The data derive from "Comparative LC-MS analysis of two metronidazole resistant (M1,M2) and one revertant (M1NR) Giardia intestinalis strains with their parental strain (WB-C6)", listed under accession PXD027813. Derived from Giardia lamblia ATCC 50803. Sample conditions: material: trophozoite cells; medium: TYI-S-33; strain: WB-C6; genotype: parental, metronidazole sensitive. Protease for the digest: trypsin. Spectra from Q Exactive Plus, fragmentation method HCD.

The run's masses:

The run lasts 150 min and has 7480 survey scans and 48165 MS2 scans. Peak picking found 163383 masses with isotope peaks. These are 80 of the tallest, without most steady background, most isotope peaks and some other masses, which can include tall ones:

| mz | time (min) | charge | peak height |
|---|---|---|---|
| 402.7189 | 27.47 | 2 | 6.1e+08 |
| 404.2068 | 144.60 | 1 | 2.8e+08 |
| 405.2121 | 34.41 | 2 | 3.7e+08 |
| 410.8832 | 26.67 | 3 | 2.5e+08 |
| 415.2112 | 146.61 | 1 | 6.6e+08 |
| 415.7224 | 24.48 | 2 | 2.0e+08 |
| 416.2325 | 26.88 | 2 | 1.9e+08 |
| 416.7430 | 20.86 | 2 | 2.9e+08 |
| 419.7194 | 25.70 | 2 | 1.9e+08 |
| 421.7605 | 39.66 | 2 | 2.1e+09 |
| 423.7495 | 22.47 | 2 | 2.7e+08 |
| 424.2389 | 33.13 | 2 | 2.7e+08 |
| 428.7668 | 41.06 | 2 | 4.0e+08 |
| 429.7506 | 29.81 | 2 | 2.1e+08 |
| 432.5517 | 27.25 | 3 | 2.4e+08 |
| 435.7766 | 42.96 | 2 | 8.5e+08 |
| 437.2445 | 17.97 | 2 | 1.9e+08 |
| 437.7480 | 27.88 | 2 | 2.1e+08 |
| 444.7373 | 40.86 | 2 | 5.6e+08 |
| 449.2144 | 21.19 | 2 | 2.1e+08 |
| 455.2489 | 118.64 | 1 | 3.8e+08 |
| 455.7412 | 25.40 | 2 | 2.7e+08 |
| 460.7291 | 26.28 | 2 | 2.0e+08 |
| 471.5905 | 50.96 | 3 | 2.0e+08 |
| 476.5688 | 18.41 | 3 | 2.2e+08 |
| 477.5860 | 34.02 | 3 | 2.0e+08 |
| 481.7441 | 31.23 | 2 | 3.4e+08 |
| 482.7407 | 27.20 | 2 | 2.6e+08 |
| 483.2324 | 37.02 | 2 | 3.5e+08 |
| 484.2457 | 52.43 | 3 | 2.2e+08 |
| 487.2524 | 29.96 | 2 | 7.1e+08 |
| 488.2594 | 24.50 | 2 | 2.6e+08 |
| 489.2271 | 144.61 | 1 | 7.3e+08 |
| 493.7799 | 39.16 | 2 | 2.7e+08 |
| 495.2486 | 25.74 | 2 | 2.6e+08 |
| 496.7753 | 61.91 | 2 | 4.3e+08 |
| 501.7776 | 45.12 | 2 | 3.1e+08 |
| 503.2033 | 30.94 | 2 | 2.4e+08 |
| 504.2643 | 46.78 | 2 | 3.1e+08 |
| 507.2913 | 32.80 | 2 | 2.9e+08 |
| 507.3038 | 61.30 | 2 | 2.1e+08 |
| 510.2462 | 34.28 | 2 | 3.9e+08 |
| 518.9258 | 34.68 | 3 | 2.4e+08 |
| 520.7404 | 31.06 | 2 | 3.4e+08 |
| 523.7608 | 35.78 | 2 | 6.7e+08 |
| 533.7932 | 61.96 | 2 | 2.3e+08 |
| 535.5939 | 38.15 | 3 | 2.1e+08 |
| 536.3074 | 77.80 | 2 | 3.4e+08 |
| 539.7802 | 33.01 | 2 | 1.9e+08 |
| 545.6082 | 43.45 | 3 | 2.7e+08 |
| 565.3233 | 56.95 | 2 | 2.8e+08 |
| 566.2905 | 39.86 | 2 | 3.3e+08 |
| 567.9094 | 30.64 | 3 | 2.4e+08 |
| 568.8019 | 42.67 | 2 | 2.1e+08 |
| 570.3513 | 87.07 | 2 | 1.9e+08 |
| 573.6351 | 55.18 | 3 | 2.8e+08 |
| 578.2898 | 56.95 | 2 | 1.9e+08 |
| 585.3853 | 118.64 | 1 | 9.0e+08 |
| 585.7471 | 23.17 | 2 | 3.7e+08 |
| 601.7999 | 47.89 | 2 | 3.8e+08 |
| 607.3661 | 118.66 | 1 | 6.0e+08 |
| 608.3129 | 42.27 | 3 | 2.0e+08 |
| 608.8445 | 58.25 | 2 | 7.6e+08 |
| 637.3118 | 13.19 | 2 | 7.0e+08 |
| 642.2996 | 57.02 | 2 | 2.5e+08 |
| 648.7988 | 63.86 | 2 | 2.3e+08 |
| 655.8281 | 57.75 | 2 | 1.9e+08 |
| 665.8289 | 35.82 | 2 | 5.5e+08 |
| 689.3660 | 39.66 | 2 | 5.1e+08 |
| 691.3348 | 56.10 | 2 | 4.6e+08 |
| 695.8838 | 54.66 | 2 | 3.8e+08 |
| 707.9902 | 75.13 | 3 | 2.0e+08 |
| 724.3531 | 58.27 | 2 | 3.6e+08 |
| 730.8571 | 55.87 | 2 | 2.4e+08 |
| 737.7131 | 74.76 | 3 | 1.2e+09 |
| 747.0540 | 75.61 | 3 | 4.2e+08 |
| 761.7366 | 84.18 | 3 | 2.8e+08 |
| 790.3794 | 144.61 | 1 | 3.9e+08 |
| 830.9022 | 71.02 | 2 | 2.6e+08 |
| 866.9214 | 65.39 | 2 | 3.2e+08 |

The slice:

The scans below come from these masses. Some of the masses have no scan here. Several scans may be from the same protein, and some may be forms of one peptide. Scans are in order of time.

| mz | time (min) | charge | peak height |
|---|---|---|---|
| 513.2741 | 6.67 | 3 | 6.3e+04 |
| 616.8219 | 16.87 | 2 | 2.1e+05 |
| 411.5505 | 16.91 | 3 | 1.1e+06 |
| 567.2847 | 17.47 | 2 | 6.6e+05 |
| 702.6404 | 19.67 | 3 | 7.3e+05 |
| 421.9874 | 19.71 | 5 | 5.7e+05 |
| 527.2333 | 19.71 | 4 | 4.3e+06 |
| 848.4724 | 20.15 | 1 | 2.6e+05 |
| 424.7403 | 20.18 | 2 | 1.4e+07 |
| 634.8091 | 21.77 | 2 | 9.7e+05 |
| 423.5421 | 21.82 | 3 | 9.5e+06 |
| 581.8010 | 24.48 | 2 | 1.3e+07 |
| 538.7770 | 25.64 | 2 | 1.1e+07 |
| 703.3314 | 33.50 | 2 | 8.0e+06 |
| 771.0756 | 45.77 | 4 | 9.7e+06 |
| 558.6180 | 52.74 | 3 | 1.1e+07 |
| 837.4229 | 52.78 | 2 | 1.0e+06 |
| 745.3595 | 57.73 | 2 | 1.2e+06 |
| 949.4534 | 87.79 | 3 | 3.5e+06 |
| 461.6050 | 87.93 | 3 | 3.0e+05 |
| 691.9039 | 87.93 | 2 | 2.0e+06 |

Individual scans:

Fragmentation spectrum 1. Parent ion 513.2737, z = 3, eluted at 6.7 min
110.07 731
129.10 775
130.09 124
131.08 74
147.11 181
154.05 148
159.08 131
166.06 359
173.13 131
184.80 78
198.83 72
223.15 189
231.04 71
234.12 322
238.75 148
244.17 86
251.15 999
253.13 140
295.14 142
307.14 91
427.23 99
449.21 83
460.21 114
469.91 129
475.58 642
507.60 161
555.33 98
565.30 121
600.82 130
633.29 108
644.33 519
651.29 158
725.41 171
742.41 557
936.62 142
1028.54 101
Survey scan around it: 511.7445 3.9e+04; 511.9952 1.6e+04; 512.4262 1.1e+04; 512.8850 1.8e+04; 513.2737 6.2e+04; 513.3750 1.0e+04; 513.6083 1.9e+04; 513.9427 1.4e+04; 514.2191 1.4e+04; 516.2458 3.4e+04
Fragment ions: {"y1 +K": 147.11, "y7": 742.41, "y10 +SAQ": 1028.54, "y11²⁺ +T": 565.30, "y12²⁺ +A": 600.82, "y13²⁺ +S": 644.33, "y14³⁺ +H": 475.58, "b2 +LH": 251.15, "y1-H2O": 129.10, "y1-NH3": 130.09, "y7-NH3": 725.41, "y8-NH3²⁺": 427.23, "a2": 223.15, "parent-NH3³⁺": 507.60, "SA-CO internal": 131.08, "SA internal": 159.08, "imm(H)": 110.07}
Best candidate: LHSATSAQPRPGSTK
Estimated confidence: 90%
Source protein: Ankyrin repeat protein 1 (GL50803_009720, A8B5M0)

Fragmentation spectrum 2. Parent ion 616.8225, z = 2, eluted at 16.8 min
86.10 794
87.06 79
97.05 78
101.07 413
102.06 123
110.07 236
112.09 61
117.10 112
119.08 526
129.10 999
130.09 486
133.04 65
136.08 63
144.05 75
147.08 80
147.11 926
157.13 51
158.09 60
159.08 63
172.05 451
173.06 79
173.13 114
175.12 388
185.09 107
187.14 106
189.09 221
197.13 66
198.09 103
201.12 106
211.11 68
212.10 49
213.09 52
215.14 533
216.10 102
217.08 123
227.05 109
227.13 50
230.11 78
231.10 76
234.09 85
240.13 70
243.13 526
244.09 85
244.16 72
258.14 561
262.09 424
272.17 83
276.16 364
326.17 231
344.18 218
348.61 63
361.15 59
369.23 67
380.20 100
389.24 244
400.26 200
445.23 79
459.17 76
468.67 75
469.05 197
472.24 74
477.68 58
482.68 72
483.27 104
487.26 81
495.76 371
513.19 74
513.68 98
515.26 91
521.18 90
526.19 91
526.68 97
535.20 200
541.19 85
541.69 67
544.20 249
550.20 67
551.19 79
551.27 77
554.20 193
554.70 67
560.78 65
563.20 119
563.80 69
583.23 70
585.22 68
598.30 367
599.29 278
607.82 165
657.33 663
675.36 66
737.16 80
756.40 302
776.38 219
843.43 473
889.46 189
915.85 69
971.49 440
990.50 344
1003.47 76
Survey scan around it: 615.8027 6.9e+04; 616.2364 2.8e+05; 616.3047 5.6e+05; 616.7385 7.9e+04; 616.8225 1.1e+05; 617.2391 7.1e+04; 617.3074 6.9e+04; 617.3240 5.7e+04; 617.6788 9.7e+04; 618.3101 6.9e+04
Fragment ions: {"y1 +K": 147.11, "y2 +E": 276.16, "y6": 776.38, "y7 +L": 889.46, "y7²⁺": 445.23, "y8 +T": 990.50, "y8²⁺": 495.76, "b2 +LE": 243.13, "b3 +T": 344.18, "y1-H2O": 129.10, "y1-NH3": 130.09, "y2-H2O": 258.14, "y9-H2O²⁺": 551.27, "b3-H2O": 326.17, "a2": 215.14, "parent-H2O²⁺": 607.82, "imm(L/I)": 86.10, "imm(N)": 87.06, "imm(E)": 102.06}
Best candidate: LETLEKENEK
Estimated confidence: 99%
Source protein: Ankyrin repeat protein 1 (GL50803_009720, A8B5M0)

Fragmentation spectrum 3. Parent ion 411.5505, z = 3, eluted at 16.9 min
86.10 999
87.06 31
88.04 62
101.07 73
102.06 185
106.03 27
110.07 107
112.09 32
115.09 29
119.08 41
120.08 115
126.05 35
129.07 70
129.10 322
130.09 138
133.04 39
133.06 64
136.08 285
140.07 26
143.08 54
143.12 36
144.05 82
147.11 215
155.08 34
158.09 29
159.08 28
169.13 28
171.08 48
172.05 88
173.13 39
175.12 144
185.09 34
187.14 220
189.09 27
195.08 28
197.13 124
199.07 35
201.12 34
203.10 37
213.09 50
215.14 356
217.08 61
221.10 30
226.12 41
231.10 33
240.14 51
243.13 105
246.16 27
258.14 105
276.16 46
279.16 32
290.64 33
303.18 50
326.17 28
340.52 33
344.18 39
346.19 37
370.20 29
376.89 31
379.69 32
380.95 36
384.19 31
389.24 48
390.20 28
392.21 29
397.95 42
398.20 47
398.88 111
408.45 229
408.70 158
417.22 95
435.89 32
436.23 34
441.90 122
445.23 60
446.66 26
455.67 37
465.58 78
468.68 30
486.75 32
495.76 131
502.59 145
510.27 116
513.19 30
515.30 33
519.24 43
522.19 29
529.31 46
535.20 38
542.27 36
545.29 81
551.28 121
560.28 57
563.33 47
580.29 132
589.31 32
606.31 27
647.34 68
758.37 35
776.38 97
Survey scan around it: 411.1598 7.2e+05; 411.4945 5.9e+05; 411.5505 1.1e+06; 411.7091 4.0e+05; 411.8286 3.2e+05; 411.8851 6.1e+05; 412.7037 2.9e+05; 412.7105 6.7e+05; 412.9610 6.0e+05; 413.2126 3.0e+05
Same neutral mass as scan 2, in a different charge state and at about the same time. Shared peaks include that scan's b2, b3, y1, y2, y6, y7²⁺ and y8²⁺.
Fragment ions: {"y1 +K": 147.11, "y2 +E": 276.16, "y3 +N": 390.20, "y4 +E": 519.24, "y5 +K": 647.34, "y6 +E": 776.38, "y7²⁺ +L": 445.23, "y8²⁺ +T": 495.76, "y9²⁺ +E": 560.28, "b2 +LE": 243.13, "b3 +T": 344.18, "y1-H2O": 129.10, "y1-NH3": 130.09, "y2-H2O": 258.14, "y6-H2O": 758.37, "y6-H2O²⁺": 379.69, "y7-H2O²⁺": 436.23, "y8-H2O²⁺": 486.75, "y9-H2O²⁺": 551.28, "b3-H2O": 326.17, "a2": 215.14, "imm(L/I)": 86.10, "imm(N)": 87.06, "imm(E)": 102.06}
Best candidate: LETLEKENEK
Estimated confidence: 99%
Source protein: Ankyrin repeat protein 1 (GL50803_009720, A8B5M0)

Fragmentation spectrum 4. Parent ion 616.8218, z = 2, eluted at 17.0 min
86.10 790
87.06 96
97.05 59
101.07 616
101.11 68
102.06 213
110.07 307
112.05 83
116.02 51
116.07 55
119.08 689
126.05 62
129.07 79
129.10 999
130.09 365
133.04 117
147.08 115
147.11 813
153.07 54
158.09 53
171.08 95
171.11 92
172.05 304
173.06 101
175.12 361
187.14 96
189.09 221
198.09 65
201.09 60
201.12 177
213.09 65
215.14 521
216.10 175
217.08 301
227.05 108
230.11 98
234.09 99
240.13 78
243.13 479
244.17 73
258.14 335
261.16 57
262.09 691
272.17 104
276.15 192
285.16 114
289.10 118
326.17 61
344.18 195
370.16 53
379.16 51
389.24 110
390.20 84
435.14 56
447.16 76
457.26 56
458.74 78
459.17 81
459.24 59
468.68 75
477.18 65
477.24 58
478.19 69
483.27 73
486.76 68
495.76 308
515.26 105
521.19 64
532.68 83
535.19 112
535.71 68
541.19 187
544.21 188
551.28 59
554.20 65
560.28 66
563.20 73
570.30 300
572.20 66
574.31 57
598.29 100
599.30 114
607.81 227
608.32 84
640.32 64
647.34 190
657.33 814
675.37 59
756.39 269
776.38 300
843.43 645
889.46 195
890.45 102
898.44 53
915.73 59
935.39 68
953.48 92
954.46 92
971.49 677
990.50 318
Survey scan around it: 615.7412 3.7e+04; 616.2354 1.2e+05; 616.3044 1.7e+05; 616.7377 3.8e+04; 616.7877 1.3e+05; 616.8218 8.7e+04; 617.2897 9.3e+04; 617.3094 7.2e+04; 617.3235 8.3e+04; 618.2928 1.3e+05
The same neutral mass as scan 3, in a different charge state and at about the same time. Shared peaks include that scan's b3, y1, y2, y3, y5, y6, y8²⁺ and y9²⁺.
Fragment ions: {"y1 +K": 147.11, "y2 +E": 276.15, "y3 +N": 390.20, "y5 +KE": 647.34, "y6 +E": 776.38, "y7 +L": 889.46, "y8 +T": 990.50, "y8²⁺": 495.76, "y9²⁺ +E": 560.28, "b2 +LE": 243.13, "b3 +T": 344.18, "b4 +L": 457.26, "b7 +EKE": 843.43, "y1-H2O": 129.10, "y1-NH3": 130.09, "y2-H2O": 258.14, "y8-H2O²⁺": 486.76, "y9-H2O²⁺": 551.28, "b3-H2O": 326.17, "a2": 215.14, "parent-H2O²⁺": 607.81, "imm(L/I)": 86.10, "imm(N)": 87.06, "imm(K)": 101.11, "imm(E)": 102.06}
Best candidate: LETLEKENEK
Estimated confidence: 99%
Source protein: Ankyrin repeat protein 1 (GL50803_009720, A8B5M0)

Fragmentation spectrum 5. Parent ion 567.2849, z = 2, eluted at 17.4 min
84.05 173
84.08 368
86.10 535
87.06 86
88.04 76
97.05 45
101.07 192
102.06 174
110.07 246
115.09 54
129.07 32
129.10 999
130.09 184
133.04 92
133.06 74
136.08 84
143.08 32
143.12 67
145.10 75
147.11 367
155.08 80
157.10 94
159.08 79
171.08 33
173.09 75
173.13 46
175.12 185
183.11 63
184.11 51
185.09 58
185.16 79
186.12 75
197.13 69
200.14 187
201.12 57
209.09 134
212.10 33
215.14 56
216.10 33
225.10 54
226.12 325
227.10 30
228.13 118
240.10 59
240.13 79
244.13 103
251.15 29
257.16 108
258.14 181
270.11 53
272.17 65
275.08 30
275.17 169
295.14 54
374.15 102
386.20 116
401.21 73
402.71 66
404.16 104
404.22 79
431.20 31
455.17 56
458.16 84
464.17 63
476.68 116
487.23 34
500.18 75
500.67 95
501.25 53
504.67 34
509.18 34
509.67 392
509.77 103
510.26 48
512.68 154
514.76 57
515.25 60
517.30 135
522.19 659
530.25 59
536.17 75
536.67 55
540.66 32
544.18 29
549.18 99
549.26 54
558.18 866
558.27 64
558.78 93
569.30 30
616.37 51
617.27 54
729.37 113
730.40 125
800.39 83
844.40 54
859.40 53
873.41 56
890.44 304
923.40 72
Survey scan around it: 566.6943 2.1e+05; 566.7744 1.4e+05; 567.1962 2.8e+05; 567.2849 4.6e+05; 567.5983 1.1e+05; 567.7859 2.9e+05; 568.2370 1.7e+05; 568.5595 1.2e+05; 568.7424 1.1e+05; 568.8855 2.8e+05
Fragment ions: {"y1 +K": 147.11, "y2 +Q": 275.17, "y3 +E": 404.22, "y4 +L": 517.30, "y5 +V": 616.37, "y6 +N": 730.40, "y7 +C[Carbamidomethyl]": 890.44, "y8²⁺ +K": 509.77, "b2 +DK": 244.13, "b3 +C[Carbamidomethyl]": 404.16, "b5 +NV": 617.27, "b7 +LE": 859.40, "y1-H2O": 129.10, "y1-NH3": 130.09, "y2-H2O": 257.16, "y2-NH3": 258.14, "y3-H2O": 386.20, "y7-NH3": 873.41, "y8-NH3²⁺": 501.25, "b2-H2O": 226.12, "b2-NH3": 227.10, "a1": 88.04, "parent-H2O²⁺": 558.27, "parent-NH3²⁺": 558.78, "C[Carbamidomethyl]NV internal": 374.15, "C[Carbamidomethyl]NVL internal": 487.23, "imm(E-H2O)": 84.05, "imm(K-NH3)": 84.08, "imm(L/I)": 86.10, "imm(N)": 87.06, "imm(Q)": 101.07, "imm(E)": 102.06, "imm(C(cam))": 133.04}
Best candidate: DKC[Carbamidomethyl]NVLEQK
Estimated confidence: 99%
Source protein: Ankyrin repeat protein 1 (GL50803_009720, A8B5M0)

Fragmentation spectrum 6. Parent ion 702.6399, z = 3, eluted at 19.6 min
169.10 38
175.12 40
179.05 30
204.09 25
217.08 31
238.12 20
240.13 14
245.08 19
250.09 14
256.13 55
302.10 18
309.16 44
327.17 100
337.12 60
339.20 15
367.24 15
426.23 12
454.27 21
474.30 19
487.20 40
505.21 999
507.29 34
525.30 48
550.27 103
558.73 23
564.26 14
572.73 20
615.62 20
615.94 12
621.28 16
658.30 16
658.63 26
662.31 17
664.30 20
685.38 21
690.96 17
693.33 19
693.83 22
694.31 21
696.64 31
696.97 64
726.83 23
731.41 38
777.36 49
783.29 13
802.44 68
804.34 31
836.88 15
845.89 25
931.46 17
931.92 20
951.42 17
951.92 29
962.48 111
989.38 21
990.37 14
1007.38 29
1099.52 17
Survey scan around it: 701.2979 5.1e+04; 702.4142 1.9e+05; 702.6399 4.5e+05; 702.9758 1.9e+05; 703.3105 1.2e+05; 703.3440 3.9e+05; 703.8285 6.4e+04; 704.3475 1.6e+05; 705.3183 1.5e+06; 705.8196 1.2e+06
Fragment ions: {"y1 +R": 175.12, "y6": 731.41, "y7 +A": 802.44, "y8 +C[Carbamidomethyl]": 962.48, "y9 +H": 1099.52, "y9²⁺": 550.27, "y11²⁺ +SH": 662.31, "y12²⁺ +E": 726.83, "y13²⁺ +T": 777.36, "y14²⁺ +H": 845.89, "y16³⁺ +GN": 621.28, "y17³⁺ +E": 664.30, "b2 +DE": 245.08, "b3 +G": 302.10, "b7": 783.29, "b9 +SH": 1007.38, "b10²⁺ +H": 572.73, "y14-H2O²⁺": 836.88, "b9-H2O": 989.38, "b9-NH3": 990.37, "a2": 217.08, "parent-H2O³⁺": 696.64, "parent-NH3³⁺": 696.97}
Best candidate: DEGNHTESHHC[Carbamidomethyl]ATLENVR
Estimated confidence: 99%
Source protein: Ankyrin repeat protein 1 (GL50803_009720, A8B5M0)

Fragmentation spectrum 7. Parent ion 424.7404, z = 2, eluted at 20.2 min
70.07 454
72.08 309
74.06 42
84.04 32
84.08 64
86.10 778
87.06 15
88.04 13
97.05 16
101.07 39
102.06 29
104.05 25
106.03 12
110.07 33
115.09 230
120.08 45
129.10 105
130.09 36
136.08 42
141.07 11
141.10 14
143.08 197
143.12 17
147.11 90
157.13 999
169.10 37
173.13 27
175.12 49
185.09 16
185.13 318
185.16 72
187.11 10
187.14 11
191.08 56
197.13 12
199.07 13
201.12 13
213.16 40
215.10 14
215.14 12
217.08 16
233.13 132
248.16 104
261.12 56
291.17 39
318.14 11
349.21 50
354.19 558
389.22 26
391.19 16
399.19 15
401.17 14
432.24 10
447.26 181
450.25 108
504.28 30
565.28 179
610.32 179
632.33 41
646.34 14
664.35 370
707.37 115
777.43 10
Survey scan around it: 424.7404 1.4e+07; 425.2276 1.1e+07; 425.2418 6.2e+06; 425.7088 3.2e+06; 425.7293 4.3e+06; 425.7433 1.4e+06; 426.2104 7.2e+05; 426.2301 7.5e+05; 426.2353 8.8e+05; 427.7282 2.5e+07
Fragment ions: {"y1 +K": 147.11, "y2 +T": 248.16, "y3 +T": 349.21, "y4 +T": 450.25, "y5 +D": 565.28, "y6 +V": 664.35, "y7 +L": 777.43, "y7²⁺": 389.22, "b2 +AL": 185.13, "y1-H2O": 129.10, "y1-NH3": 130.09, "y4-H2O": 432.24, "y6-H2O": 646.34, "a2": 157.13, "LV-CO internal": 185.16, "VD-CO internal": 187.11, "DT-H2O internal": 199.07, "LV internal": 213.16, "VD internal": 215.10, "DT internal": 217.08, "imm(V)": 72.08, "imm(T)": 74.06, "imm(K-NH3)": 84.08, "imm(L/I)": 86.10, "imm(D)": 88.04}
Best candidate: ALVDTTTK
Estimated confidence: 99%
Source protein: Ankyrin repeat protein 1 (GL50803_009720, A8B5M0)

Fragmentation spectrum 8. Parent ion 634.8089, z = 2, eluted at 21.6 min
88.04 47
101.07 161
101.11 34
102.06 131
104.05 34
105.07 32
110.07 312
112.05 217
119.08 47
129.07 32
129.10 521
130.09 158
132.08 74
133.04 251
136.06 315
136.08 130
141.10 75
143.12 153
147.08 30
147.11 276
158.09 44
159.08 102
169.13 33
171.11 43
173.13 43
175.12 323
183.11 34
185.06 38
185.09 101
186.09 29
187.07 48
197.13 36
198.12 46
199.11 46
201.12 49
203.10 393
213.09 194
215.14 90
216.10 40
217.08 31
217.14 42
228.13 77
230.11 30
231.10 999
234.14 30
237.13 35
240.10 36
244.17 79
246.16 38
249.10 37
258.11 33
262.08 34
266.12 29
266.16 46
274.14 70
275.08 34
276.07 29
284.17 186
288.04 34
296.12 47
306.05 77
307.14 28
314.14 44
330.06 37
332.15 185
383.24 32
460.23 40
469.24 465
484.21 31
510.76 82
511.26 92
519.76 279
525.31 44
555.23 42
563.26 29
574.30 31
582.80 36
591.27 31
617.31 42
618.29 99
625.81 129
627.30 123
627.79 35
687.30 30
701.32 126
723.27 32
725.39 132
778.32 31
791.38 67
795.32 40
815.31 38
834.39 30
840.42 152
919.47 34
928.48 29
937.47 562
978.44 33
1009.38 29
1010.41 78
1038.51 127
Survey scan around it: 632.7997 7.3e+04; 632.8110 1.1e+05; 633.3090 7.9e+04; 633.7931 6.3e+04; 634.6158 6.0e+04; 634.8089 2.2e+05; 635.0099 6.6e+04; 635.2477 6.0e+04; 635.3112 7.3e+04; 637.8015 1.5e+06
Fragment ions: {"y1 +K": 147.11, "y2 +H": 284.17, "y3 +V": 383.24, "y5 +AA": 525.31, "y7 +AE": 725.39, "y8 +D": 840.42, "y9 +P": 937.47, "y9²⁺": 469.24, "y10 +T": 1038.51, "y10²⁺": 519.76, "b2 +TE": 231.10, "b3 +T": 332.15, "y1-H2O": 129.10, "y1-NH3": 130.09, "y2-H2O": 266.16, "y9-H2O": 919.47, "y9-H2O²⁺": 460.23, "y10-H2O²⁺": 510.76, "b2-H2O": 213.09, "b3-H2O": 314.14, "a2": 203.10, "parent-H2O²⁺": 625.81, "AV-CO internal": 143.12, "DA-CO internal": 159.08, "AV internal": 171.11, "DA internal": 187.07, "TP internal": 199.11, "VH internal": 237.13, "PDAEA internal": 484.21, "imm(D)": 88.04, "imm(K)": 101.11, "imm(E)": 102.06, "imm(H)": 110.07, "y10-H2O²⁺ isotope": 511.26}
Best candidate: TETPDAEAAVHK
Estimated confidence: 99%
Source protein: Ankyrin repeat protein 1 (GL50803_009720, A8B5M0)

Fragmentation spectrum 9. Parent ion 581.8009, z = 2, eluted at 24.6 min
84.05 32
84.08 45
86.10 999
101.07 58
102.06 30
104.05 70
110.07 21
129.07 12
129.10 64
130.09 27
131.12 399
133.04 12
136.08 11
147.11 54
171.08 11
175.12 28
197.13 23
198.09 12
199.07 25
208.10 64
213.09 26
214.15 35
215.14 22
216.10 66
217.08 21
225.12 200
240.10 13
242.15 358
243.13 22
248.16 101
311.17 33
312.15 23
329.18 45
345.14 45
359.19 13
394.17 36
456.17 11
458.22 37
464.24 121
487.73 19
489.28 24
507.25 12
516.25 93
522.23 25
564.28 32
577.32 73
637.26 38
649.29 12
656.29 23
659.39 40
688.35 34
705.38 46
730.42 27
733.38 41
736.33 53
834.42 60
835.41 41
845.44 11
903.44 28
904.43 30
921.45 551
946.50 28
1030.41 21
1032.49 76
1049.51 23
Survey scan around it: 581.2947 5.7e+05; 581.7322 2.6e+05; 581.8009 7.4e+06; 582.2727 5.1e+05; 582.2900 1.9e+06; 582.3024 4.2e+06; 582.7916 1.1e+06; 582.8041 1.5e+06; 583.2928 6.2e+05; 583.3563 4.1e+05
Fragment ions: {"y1 +K": 147.11, "y2 +T": 248.16, "y4 +SE": 464.24, "y5 +L": 577.32, "y6 +Q": 705.38, "y7 +E": 834.42, "y8 +S": 921.45, "y9 +Q": 1049.51, "b2 +LQ": 242.15, "b3 +S": 329.18, "b4 +E": 458.22, "y1-H2O": 129.10, "y1-NH3": 130.09, "y3-H2O": 359.19, "y6-NH3": 688.35, "y8-H2O": 903.44, "y8-NH3": 904.43, "y9-NH3": 1032.49, "y9-H2O²⁺": 516.25, "b2-NH3": 225.12, "b3-H2O": 311.17, "b3-NH3": 312.15, "a2": 214.15, "SE-H2O internal": 199.07, "SE internal": 217.08, "QSE internal": 345.14, "imm(E-H2O)": 84.05, "imm(K-NH3)": 84.08, "imm(L/I)": 86.10, "imm(Q)": 101.07, "imm(E)": 102.06}
Best candidate: LQSEQLSETK
Estimated confidence: 99%
Source protein: Ankyrin repeat protein 1 (GL50803_009720, A8B5M0)
Likely interfering peptide: TNTDAGIVQSR [z=2] - y1 175.12, b2 216.10, y4 489.28, y6 659.39, y7 730.42, y8 845.44, y9 946.50

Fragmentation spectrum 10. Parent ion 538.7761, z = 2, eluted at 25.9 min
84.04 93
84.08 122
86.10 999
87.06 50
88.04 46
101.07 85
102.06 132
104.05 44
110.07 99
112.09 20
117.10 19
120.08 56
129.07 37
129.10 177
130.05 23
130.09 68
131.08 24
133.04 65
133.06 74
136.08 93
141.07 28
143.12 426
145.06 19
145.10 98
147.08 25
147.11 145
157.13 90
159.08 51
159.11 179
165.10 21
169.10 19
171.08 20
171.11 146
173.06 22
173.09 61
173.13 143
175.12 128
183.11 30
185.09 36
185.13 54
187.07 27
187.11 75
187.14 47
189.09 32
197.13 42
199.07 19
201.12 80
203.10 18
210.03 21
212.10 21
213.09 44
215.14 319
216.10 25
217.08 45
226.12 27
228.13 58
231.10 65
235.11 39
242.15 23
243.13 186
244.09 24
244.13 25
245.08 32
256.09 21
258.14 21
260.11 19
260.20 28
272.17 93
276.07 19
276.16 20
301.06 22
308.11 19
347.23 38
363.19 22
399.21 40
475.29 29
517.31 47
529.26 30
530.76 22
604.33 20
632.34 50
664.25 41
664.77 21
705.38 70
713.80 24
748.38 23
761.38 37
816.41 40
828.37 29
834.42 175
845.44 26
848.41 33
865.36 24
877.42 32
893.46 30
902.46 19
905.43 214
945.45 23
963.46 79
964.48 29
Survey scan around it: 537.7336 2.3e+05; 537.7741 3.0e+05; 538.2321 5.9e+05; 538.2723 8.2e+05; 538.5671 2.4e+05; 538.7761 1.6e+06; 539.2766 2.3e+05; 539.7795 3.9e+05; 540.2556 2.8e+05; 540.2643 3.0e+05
Fragment ions: {"y1 +K": 147.11, "y2 +L": 260.20, "y3 +S": 347.23, "y4 +Q": 475.29, "y5 +E": 604.33, "y6 +T": 705.38, "y7 +E": 834.42, "y8 +E": 963.46, "b2 +LE": 243.13, "y1-H2O": 129.10, "y1-NH3": 130.09, "y7-H2O": 816.41, "y8-H2O": 945.45, "a2": 215.14, "imm(E-H2O)": 84.04, "imm(K-NH3)": 84.08, "imm(L/I)": 86.10, "imm(Q)": 101.07, "imm(E)": 102.06}
Best candidate: LEETEQSLK
Estimated confidence: 99%
Source protein: Ankyrin repeat protein 1 (GL50803_009720, A8B5M0)

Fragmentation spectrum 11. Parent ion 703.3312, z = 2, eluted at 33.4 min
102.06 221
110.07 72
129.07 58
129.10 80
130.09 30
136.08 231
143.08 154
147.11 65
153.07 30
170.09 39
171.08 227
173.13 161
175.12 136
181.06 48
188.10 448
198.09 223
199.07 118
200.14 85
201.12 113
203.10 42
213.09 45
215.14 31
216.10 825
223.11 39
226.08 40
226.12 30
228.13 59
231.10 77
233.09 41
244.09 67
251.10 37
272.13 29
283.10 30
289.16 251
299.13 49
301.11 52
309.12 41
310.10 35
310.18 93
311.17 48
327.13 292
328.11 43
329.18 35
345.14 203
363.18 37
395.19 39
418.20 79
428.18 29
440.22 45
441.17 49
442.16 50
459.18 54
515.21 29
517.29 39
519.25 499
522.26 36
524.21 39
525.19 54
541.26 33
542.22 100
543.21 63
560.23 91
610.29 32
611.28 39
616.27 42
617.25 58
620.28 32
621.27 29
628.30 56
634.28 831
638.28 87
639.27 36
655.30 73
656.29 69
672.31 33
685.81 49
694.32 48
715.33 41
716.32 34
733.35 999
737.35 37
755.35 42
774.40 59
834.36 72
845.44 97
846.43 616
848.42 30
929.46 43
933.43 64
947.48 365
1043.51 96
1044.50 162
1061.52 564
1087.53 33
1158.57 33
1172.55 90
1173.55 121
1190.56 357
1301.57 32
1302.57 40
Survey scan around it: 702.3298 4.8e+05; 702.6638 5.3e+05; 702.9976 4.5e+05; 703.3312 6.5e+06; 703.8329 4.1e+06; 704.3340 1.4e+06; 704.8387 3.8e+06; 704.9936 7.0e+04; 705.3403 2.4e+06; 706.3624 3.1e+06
Fragment ions: {"y1 +R": 175.12, "y2 +N": 289.16, "y3 +E": 418.20, "y4 +T": 519.25, "y5 +D": 634.28, "y6 +V": 733.35, "y7 +L": 846.43, "y8 +T": 947.48, "y9 +N": 1061.52, "y10 +E": 1190.56, "b2 +NT": 216.10, "b3 +E": 345.14, "b4 +N": 459.18, "b5 +T": 560.23, "y2-NH3": 272.13, "y5-H2O": 616.27, "y5-NH3": 617.25, "y6-H2O": 715.33, "y6-NH3": 716.32, "y8-H2O": 929.46, "y9-H2O": 1043.51, "y9-NH3": 1044.50, "y9-H2O²⁺": 522.26, "y10-H2O": 1172.55, "y10-NH3": 1173.55, "b2-H2O": 198.09, "b2-NH3": 199.07, "b3-H2O": 327.13, "b3-NH3": 328.11, "b4-NH3": 442.16, "b5-H2O": 542.22, "b5-NH3": 543.21, "b6-H2O": 655.30, "b6-NH3": 656.29, "b7-NH3": 755.35, "a2": 188.10, "parent-H2O²⁺": 694.32, "TE-CO internal": 203.10, "TE-H2O internal": 213.09, "TL internal": 215.14, "EN-H2O internal": 226.08, "TE internal": 231.10, "EN internal": 244.09, "NTL-H2O internal": 311.17, "NTL internal": 329.18, "imm(E)": 102.06}
Best candidate: NTENTLVDTENR
Estimated confidence: 99%
Source protein: Ankyrin repeat protein 1 (GL50803_009720, A8B5M0)

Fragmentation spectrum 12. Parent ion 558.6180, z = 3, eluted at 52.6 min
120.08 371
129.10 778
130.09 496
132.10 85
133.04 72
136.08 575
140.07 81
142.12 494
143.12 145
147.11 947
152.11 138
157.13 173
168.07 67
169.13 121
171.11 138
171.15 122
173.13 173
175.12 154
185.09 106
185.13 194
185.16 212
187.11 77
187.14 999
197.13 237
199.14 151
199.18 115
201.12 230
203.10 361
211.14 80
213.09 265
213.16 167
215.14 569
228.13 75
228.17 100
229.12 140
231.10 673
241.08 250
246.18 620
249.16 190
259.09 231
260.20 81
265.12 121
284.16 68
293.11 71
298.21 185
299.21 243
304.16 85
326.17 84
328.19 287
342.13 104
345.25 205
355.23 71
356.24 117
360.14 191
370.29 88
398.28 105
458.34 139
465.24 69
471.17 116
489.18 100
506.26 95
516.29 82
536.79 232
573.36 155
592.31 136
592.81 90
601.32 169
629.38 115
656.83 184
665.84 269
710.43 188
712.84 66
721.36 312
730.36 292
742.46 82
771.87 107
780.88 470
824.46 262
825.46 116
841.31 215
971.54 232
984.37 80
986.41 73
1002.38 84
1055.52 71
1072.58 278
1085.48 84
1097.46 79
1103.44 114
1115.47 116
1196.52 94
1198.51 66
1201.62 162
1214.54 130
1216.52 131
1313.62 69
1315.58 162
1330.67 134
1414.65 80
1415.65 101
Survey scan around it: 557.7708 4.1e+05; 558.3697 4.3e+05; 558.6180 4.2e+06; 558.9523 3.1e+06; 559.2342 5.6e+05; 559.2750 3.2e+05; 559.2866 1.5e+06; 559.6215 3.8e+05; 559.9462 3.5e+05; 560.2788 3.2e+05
Fragment ions: {"y1 +K": 147.11, "y2 +V": 246.18, "y3 +V": 345.25, "y3²⁺": 173.13, "y4 +I": 458.34, "y5 +D": 573.36, "y6 +H": 710.43, "y7 +N": 824.46, "y8 +F": 971.54, "y9 +T": 1072.58, "y9²⁺": 536.79, "y10 +E": 1201.62, "y10²⁺": 601.32, "y11 +E": 1330.67, "y11²⁺": 665.84, "y12²⁺ +E": 730.36, "y13²⁺ +T": 780.88, "b2 +IT": 215.14, "b10": 1216.52, "y1-H2O": 129.10, "y1-NH3": 130.09, "y2-H2O": 228.17, "y10-H2O²⁺": 592.31, "y10-NH3²⁺": 592.81, "y11-H2O²⁺": 656.83, "y12-H2O²⁺": 721.36, "y13-H2O²⁺": 771.87, "b2-H2O": 197.13, "b3-H2O": 326.17, "b10-H2O": 1198.51, "a2": 187.14, "VV-CO internal": 171.15, "IV-CO internal": 185.16, "VV internal": 199.14, "DI-CO internal": 201.12, "TE-CO internal": 203.10, "TE-H2O internal": 213.09, "IV internal": 213.16, "DI internal": 229.12, "TE internal": 231.10, "EE-H2O internal": 241.08, "EE internal": 259.09, "DIV internal": 328.19, "TEE-H2O internal": 342.13, "TEE internal": 360.14, "HDIV internal": 465.24, "TEEE internal": 489.18, "imm(F)": 120.08}
Best candidate: ITEEETFNHDIVVK
Estimated confidence: 99%
Source protein: Ankyrin repeat protein 1 (GL50803_009720, A8B5M0)

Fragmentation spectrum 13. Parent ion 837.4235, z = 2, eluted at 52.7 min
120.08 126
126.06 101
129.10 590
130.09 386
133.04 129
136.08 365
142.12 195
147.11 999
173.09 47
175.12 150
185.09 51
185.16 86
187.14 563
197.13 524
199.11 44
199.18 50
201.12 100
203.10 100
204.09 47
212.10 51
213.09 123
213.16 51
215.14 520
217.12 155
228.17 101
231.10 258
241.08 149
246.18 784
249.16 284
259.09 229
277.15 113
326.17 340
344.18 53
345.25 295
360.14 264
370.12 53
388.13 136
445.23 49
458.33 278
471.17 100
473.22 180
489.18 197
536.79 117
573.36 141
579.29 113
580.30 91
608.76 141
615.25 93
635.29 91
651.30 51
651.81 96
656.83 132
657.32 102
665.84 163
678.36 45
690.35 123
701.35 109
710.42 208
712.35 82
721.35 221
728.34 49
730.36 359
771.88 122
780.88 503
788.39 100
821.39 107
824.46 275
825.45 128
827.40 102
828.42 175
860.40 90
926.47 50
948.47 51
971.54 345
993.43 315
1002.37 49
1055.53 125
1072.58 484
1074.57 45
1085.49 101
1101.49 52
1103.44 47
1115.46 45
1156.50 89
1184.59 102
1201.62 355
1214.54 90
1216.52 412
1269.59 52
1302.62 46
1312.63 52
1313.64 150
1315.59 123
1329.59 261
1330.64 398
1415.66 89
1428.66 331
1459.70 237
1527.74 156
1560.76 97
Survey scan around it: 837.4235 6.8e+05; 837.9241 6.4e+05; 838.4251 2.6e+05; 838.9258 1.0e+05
Same neutral mass as scan 12, at another charge and at about the same time. The peaks in common include scan 12's y7, y8, y9, y9²⁺, y10, y11²⁺, y12²⁺ and y13²⁺.
Fragment ions: {"y1 +K": 147.11, "y2 +V": 246.18, "y3 +V": 345.25, "y4 +I": 458.33, "y5 +D": 573.36, "y6 +H": 710.42, "y7 +N": 824.46, "y8 +F": 971.54, "y9 +T": 1072.58, "y9²⁺": 536.79, "y10 +E": 1201.62, "y11²⁺ +E": 665.84, "y12 +E": 1459.70, "y12²⁺": 730.36, "y13 +T": 1560.76, "y13²⁺": 780.88, "b2 +IT": 215.14, "b3 +E": 344.18, "b4 +E": 473.22, "b9": 1101.49, "b10 +D": 1216.52, "b10²⁺": 608.76, "b11 +I": 1329.59, "b12 +V": 1428.66, "b13 +V": 1527.74, "y1-H2O": 129.10, "y1-NH3": 130.09, "y2-H2O": 228.17, "y10-NH3": 1184.59, "y11-NH3": 1313.64, "y11-H2O²⁺": 656.83, "y11-NH3²⁺": 657.32, "y12-H2O²⁺": 721.35, "y13-H2O²⁺": 771.88, "b2-H2O": 197.13, "b3-H2O": 326.17, "a2": 187.14, "a4": 445.23, "parent-H2O²⁺": 828.42, "IV-CO internal": 185.16, "TE-CO internal": 203.10, "TE-H2O internal": 213.09, "IV internal": 213.16, "TE internal": 231.10, "EE-H2O internal": 241.08, "EE internal": 259.09, "TEE internal": 360.14, "EEE-H2O internal": 370.12, "EEE internal": 388.13, "TEEE internal": 489.18, "imm(F)": 120.08}
Best candidate: ITEEETFNHDIVVK
Estimated confidence: 99%
Source protein: Ankyrin repeat protein 1 (GL50803_009720, A8B5M0)

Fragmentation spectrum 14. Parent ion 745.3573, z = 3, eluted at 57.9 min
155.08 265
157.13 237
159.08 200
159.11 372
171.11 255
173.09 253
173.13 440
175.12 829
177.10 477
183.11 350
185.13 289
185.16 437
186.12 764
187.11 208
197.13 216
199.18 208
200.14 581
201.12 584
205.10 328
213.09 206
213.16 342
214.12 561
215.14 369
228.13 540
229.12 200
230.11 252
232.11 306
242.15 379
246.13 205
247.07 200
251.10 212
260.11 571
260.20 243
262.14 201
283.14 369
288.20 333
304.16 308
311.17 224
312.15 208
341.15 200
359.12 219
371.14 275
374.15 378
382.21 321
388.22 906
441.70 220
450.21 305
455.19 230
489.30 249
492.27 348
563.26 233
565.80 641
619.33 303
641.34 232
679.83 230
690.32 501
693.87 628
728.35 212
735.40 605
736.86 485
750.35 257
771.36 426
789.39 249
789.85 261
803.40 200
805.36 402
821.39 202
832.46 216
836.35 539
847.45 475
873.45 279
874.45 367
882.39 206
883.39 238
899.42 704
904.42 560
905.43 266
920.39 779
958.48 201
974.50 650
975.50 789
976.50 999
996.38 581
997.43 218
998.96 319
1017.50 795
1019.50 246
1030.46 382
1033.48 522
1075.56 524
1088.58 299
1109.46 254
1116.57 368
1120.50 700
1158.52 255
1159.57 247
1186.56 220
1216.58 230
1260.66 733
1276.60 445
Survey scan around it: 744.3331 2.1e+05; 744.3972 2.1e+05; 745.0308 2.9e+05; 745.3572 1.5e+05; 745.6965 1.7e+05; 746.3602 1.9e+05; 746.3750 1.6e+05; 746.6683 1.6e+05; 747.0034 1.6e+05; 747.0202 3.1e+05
Fragment ions: {"y2 +LK": 260.20, "y4 +TQ": 489.30, "y7 +TQE": 847.45, "y8 +E": 976.50, "y9 +V": 1075.56, "b6": 771.36, "b7 +Q": 899.42, "b7²⁺": 450.21, "b8 +M": 1030.46, "y8-H2O": 958.48, "b7-NH3": 882.39, "b7-NH3²⁺": 441.70, "a2": 230.11}
Best candidate: QERDELQMQ[Deamidated]VETQETQLK
Estimated confidence: 45%
Next best: QERDELQMQVETQETQLK via the M+1 peak (prob. 35%); other (prob. 20%)
The 1 Da shift has two readings: isotope or deamidation.
Source protein: Ankyrin repeat protein 1 (GL50803_009720, A8B5M0)

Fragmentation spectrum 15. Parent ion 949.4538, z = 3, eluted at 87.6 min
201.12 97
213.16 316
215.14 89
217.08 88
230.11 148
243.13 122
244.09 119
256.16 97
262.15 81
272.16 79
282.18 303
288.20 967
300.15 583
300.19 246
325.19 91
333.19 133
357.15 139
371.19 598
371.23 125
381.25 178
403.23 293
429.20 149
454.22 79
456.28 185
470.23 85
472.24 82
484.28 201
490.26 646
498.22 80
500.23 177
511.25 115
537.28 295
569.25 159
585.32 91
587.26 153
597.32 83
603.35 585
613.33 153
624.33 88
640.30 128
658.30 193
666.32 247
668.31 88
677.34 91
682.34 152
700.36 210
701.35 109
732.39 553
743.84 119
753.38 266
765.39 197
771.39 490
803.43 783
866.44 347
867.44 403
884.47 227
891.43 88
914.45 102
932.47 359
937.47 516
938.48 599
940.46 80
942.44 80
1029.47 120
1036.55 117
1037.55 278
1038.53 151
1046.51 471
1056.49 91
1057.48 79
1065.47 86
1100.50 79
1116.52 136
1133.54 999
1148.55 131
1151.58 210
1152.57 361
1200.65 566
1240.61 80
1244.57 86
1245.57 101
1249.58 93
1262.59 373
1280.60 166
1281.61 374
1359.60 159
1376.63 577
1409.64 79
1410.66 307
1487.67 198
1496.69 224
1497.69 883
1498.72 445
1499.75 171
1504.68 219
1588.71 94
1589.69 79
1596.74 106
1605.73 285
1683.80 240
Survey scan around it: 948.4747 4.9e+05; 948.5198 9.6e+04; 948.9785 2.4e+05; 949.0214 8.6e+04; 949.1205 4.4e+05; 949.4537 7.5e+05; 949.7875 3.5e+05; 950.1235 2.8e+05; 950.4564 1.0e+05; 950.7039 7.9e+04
Fragment ions: {"y2 +LR": 288.20, "y3 +D": 403.23, "y4 +S": 490.26, "y5 +L": 603.35, "y6 +E": 732.39, "y7 +A": 803.43, "y8 +E": 932.47, "y9 +N": 1046.51, "y10 +S": 1133.54, "y11 +E": 1262.59, "y12 +N": 1376.63, "y13 +Q": 1504.68, "y14 +T": 1605.73, "b3 +AIA": 256.16, "b4 +D": 371.19, "b5 +I": 484.28, "b6 +E": 613.33, "b7 +S": 700.36, "b8 +A": 771.39, "b9 +I": 884.47, "b13": 1240.61, "y10-NH3": 1116.52, "y11-H2O": 1244.57, "y11-NH3": 1245.57, "y12-NH3": 1359.60, "y13-NH3": 1487.67, "y13-H2O²⁺": 743.84, "y14-NH3": 1588.71, "b7-H2O": 682.34, "b8-H2O": 753.38, "b12-H2O": 1151.58, "a5": 456.28, "LS internal": 201.12, "IE-CO internal": 215.14, "ES internal": 217.08, "TQ internal": 230.11, "IE internal": 243.13, "NE internal": 244.09, "SAI internal": 272.16, "IAD internal": 300.15, "ADIE internal": 429.20}
Best candidate: AIADIESAIGNNATQNESNEAELSDLR via the M+1 peak
Estimated confidence: 99%
Source protein: Ankyrin repeat protein 1 (GL50803_009720, A8B5M0)

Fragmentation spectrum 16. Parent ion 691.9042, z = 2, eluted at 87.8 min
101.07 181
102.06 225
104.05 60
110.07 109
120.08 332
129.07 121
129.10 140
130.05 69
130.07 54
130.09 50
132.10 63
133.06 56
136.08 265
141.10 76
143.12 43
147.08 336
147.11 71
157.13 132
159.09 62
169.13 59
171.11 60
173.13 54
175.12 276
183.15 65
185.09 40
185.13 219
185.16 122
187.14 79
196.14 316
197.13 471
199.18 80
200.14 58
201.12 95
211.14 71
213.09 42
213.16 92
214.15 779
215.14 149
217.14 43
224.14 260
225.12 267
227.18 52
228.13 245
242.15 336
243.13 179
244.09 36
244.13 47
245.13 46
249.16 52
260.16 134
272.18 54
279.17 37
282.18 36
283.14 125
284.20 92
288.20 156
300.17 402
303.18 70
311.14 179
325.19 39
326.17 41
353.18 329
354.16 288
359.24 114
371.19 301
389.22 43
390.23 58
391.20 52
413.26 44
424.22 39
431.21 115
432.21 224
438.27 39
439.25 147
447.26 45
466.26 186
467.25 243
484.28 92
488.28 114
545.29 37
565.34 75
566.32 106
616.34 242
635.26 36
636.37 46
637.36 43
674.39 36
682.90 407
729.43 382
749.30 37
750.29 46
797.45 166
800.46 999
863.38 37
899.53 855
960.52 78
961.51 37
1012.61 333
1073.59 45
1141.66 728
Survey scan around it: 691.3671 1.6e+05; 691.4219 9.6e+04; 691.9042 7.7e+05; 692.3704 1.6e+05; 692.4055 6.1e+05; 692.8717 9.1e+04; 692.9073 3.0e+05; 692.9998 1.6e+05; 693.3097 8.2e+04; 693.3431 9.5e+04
Fragment ions: {"y1 +R": 175.12, "y2 +L": 288.20, "y3 +A": 359.24, "y4 +E": 488.28, "y5 +Q": 616.34, "y6 +L": 729.43, "y7 +A": 800.46, "y8 +V": 899.53, "y9 +I": 1012.61, "y10 +E": 1141.66, "b2 +QI": 242.15, "b3 +E": 371.19, "b4 +I": 484.28, "b2-H2O": 224.14, "b2-NH3": 225.12, "b3-H2O": 353.18, "b3-NH3": 354.16, "b4-H2O": 466.26, "b4-NH3": 467.25, "b5-H2O": 565.34, "b5-NH3": 566.32, "b6-H2O": 636.37, "b6-NH3": 637.36, "a1": 101.07, "a2": 214.15, "parent-H2O²⁺": 682.90, "VA-CO internal": 143.12, "AL-CO internal": 157.13, "VA internal": 171.11, "AL internal": 185.13, "IV-CO internal": 185.16, "IV internal": 213.16, "IE-CO internal": 215.14, "IE internal": 243.13, "IVA internal": 284.20, "imm(E)": 102.06}
Best candidate: QIEIVALQEALR
Estimated confidence: 99%
Source protein: Ankyrin repeat protein 1 (GL50803_009720, A8B5M0)

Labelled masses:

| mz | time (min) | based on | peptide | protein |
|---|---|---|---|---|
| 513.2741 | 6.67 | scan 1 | LHSATSAQPRPGSTK | Ankyrin repeat protein 1 (A8B5M0) |
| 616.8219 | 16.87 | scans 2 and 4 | LETLEKENEK | Ankyrin repeat protein 1 (A8B5M0) |
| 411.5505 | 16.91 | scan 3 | LETLEKENEK | Ankyrin repeat protein 1 (A8B5M0) |
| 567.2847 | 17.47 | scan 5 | DKC[Carbamidomethyl]NVLEQK | Ankyrin repeat protein 1 (A8B5M0) |
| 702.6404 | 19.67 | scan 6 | DEGNHTESHHC[Carbamidomethyl]ATLENVR | Ankyrin repeat protein 1 (A8B5M0) |
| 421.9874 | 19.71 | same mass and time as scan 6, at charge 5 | DEGNHTESHHC[Carbamidomethyl]ATLENVR | Ankyrin repeat protein 1 (A8B5M0) |
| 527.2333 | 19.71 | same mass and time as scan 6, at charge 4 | DEGNHTESHHC[Carbamidomethyl]ATLENVR | Ankyrin repeat protein 1 (A8B5M0) |
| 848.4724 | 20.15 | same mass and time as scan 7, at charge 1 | ALVDTTTK | Ankyrin repeat protein 1 (A8B5M0) |
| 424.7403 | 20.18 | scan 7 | ALVDTTTK | Ankyrin repeat protein 1 (A8B5M0) |
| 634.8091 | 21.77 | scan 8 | TETPDAEAAVHK | Ankyrin repeat protein 1 (A8B5M0) |
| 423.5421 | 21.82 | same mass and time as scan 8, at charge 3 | TETPDAEAAVHK | Ankyrin repeat protein 1 (A8B5M0) |
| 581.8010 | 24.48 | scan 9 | LQSEQLSETK | Ankyrin repeat protein 1 (A8B5M0) |
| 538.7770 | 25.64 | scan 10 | LEETEQSLK | Ankyrin repeat protein 1 (A8B5M0) |
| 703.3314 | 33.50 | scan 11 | NTENTLVDTENR | Ankyrin repeat protein 1 (A8B5M0) |
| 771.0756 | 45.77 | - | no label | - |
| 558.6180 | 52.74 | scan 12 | ITEEETFNHDIVVK | Ankyrin repeat protein 1 (A8B5M0) |
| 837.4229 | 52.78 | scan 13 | ITEEETFNHDIVVK | Ankyrin repeat protein 1 (A8B5M0) |
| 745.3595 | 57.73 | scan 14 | QERDELQMQ[Deamidated]VETQETQLK (uncertain) | Ankyrin repeat protein 1 (A8B5M0) |
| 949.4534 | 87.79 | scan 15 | AIADIESAIGNNATQNESNEAELSDLR via the M+1 peak | Ankyrin repeat protein 1 (A8B5M0) |
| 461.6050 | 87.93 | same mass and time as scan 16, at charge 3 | QIEIVALQEALR | Ankyrin repeat protein 1 (A8B5M0) |
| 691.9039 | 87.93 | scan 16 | QIEIVALQEALR | Ankyrin repeat protein 1 (A8B5M0) |

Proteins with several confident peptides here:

- Scans 1, 2, 3, 4, 5, 6, 7, 8, 9, 10, 11, 12, 13, 14, 15 and 16: 13 peptides of Ankyrin repeat protein 1 (GL50803_009720, A8B5M0). These scans cover residues 314-325, 344-355, 359-376, 383-427, 456-465, 475-519, 617-626 and 658-679 of its 1024 residues.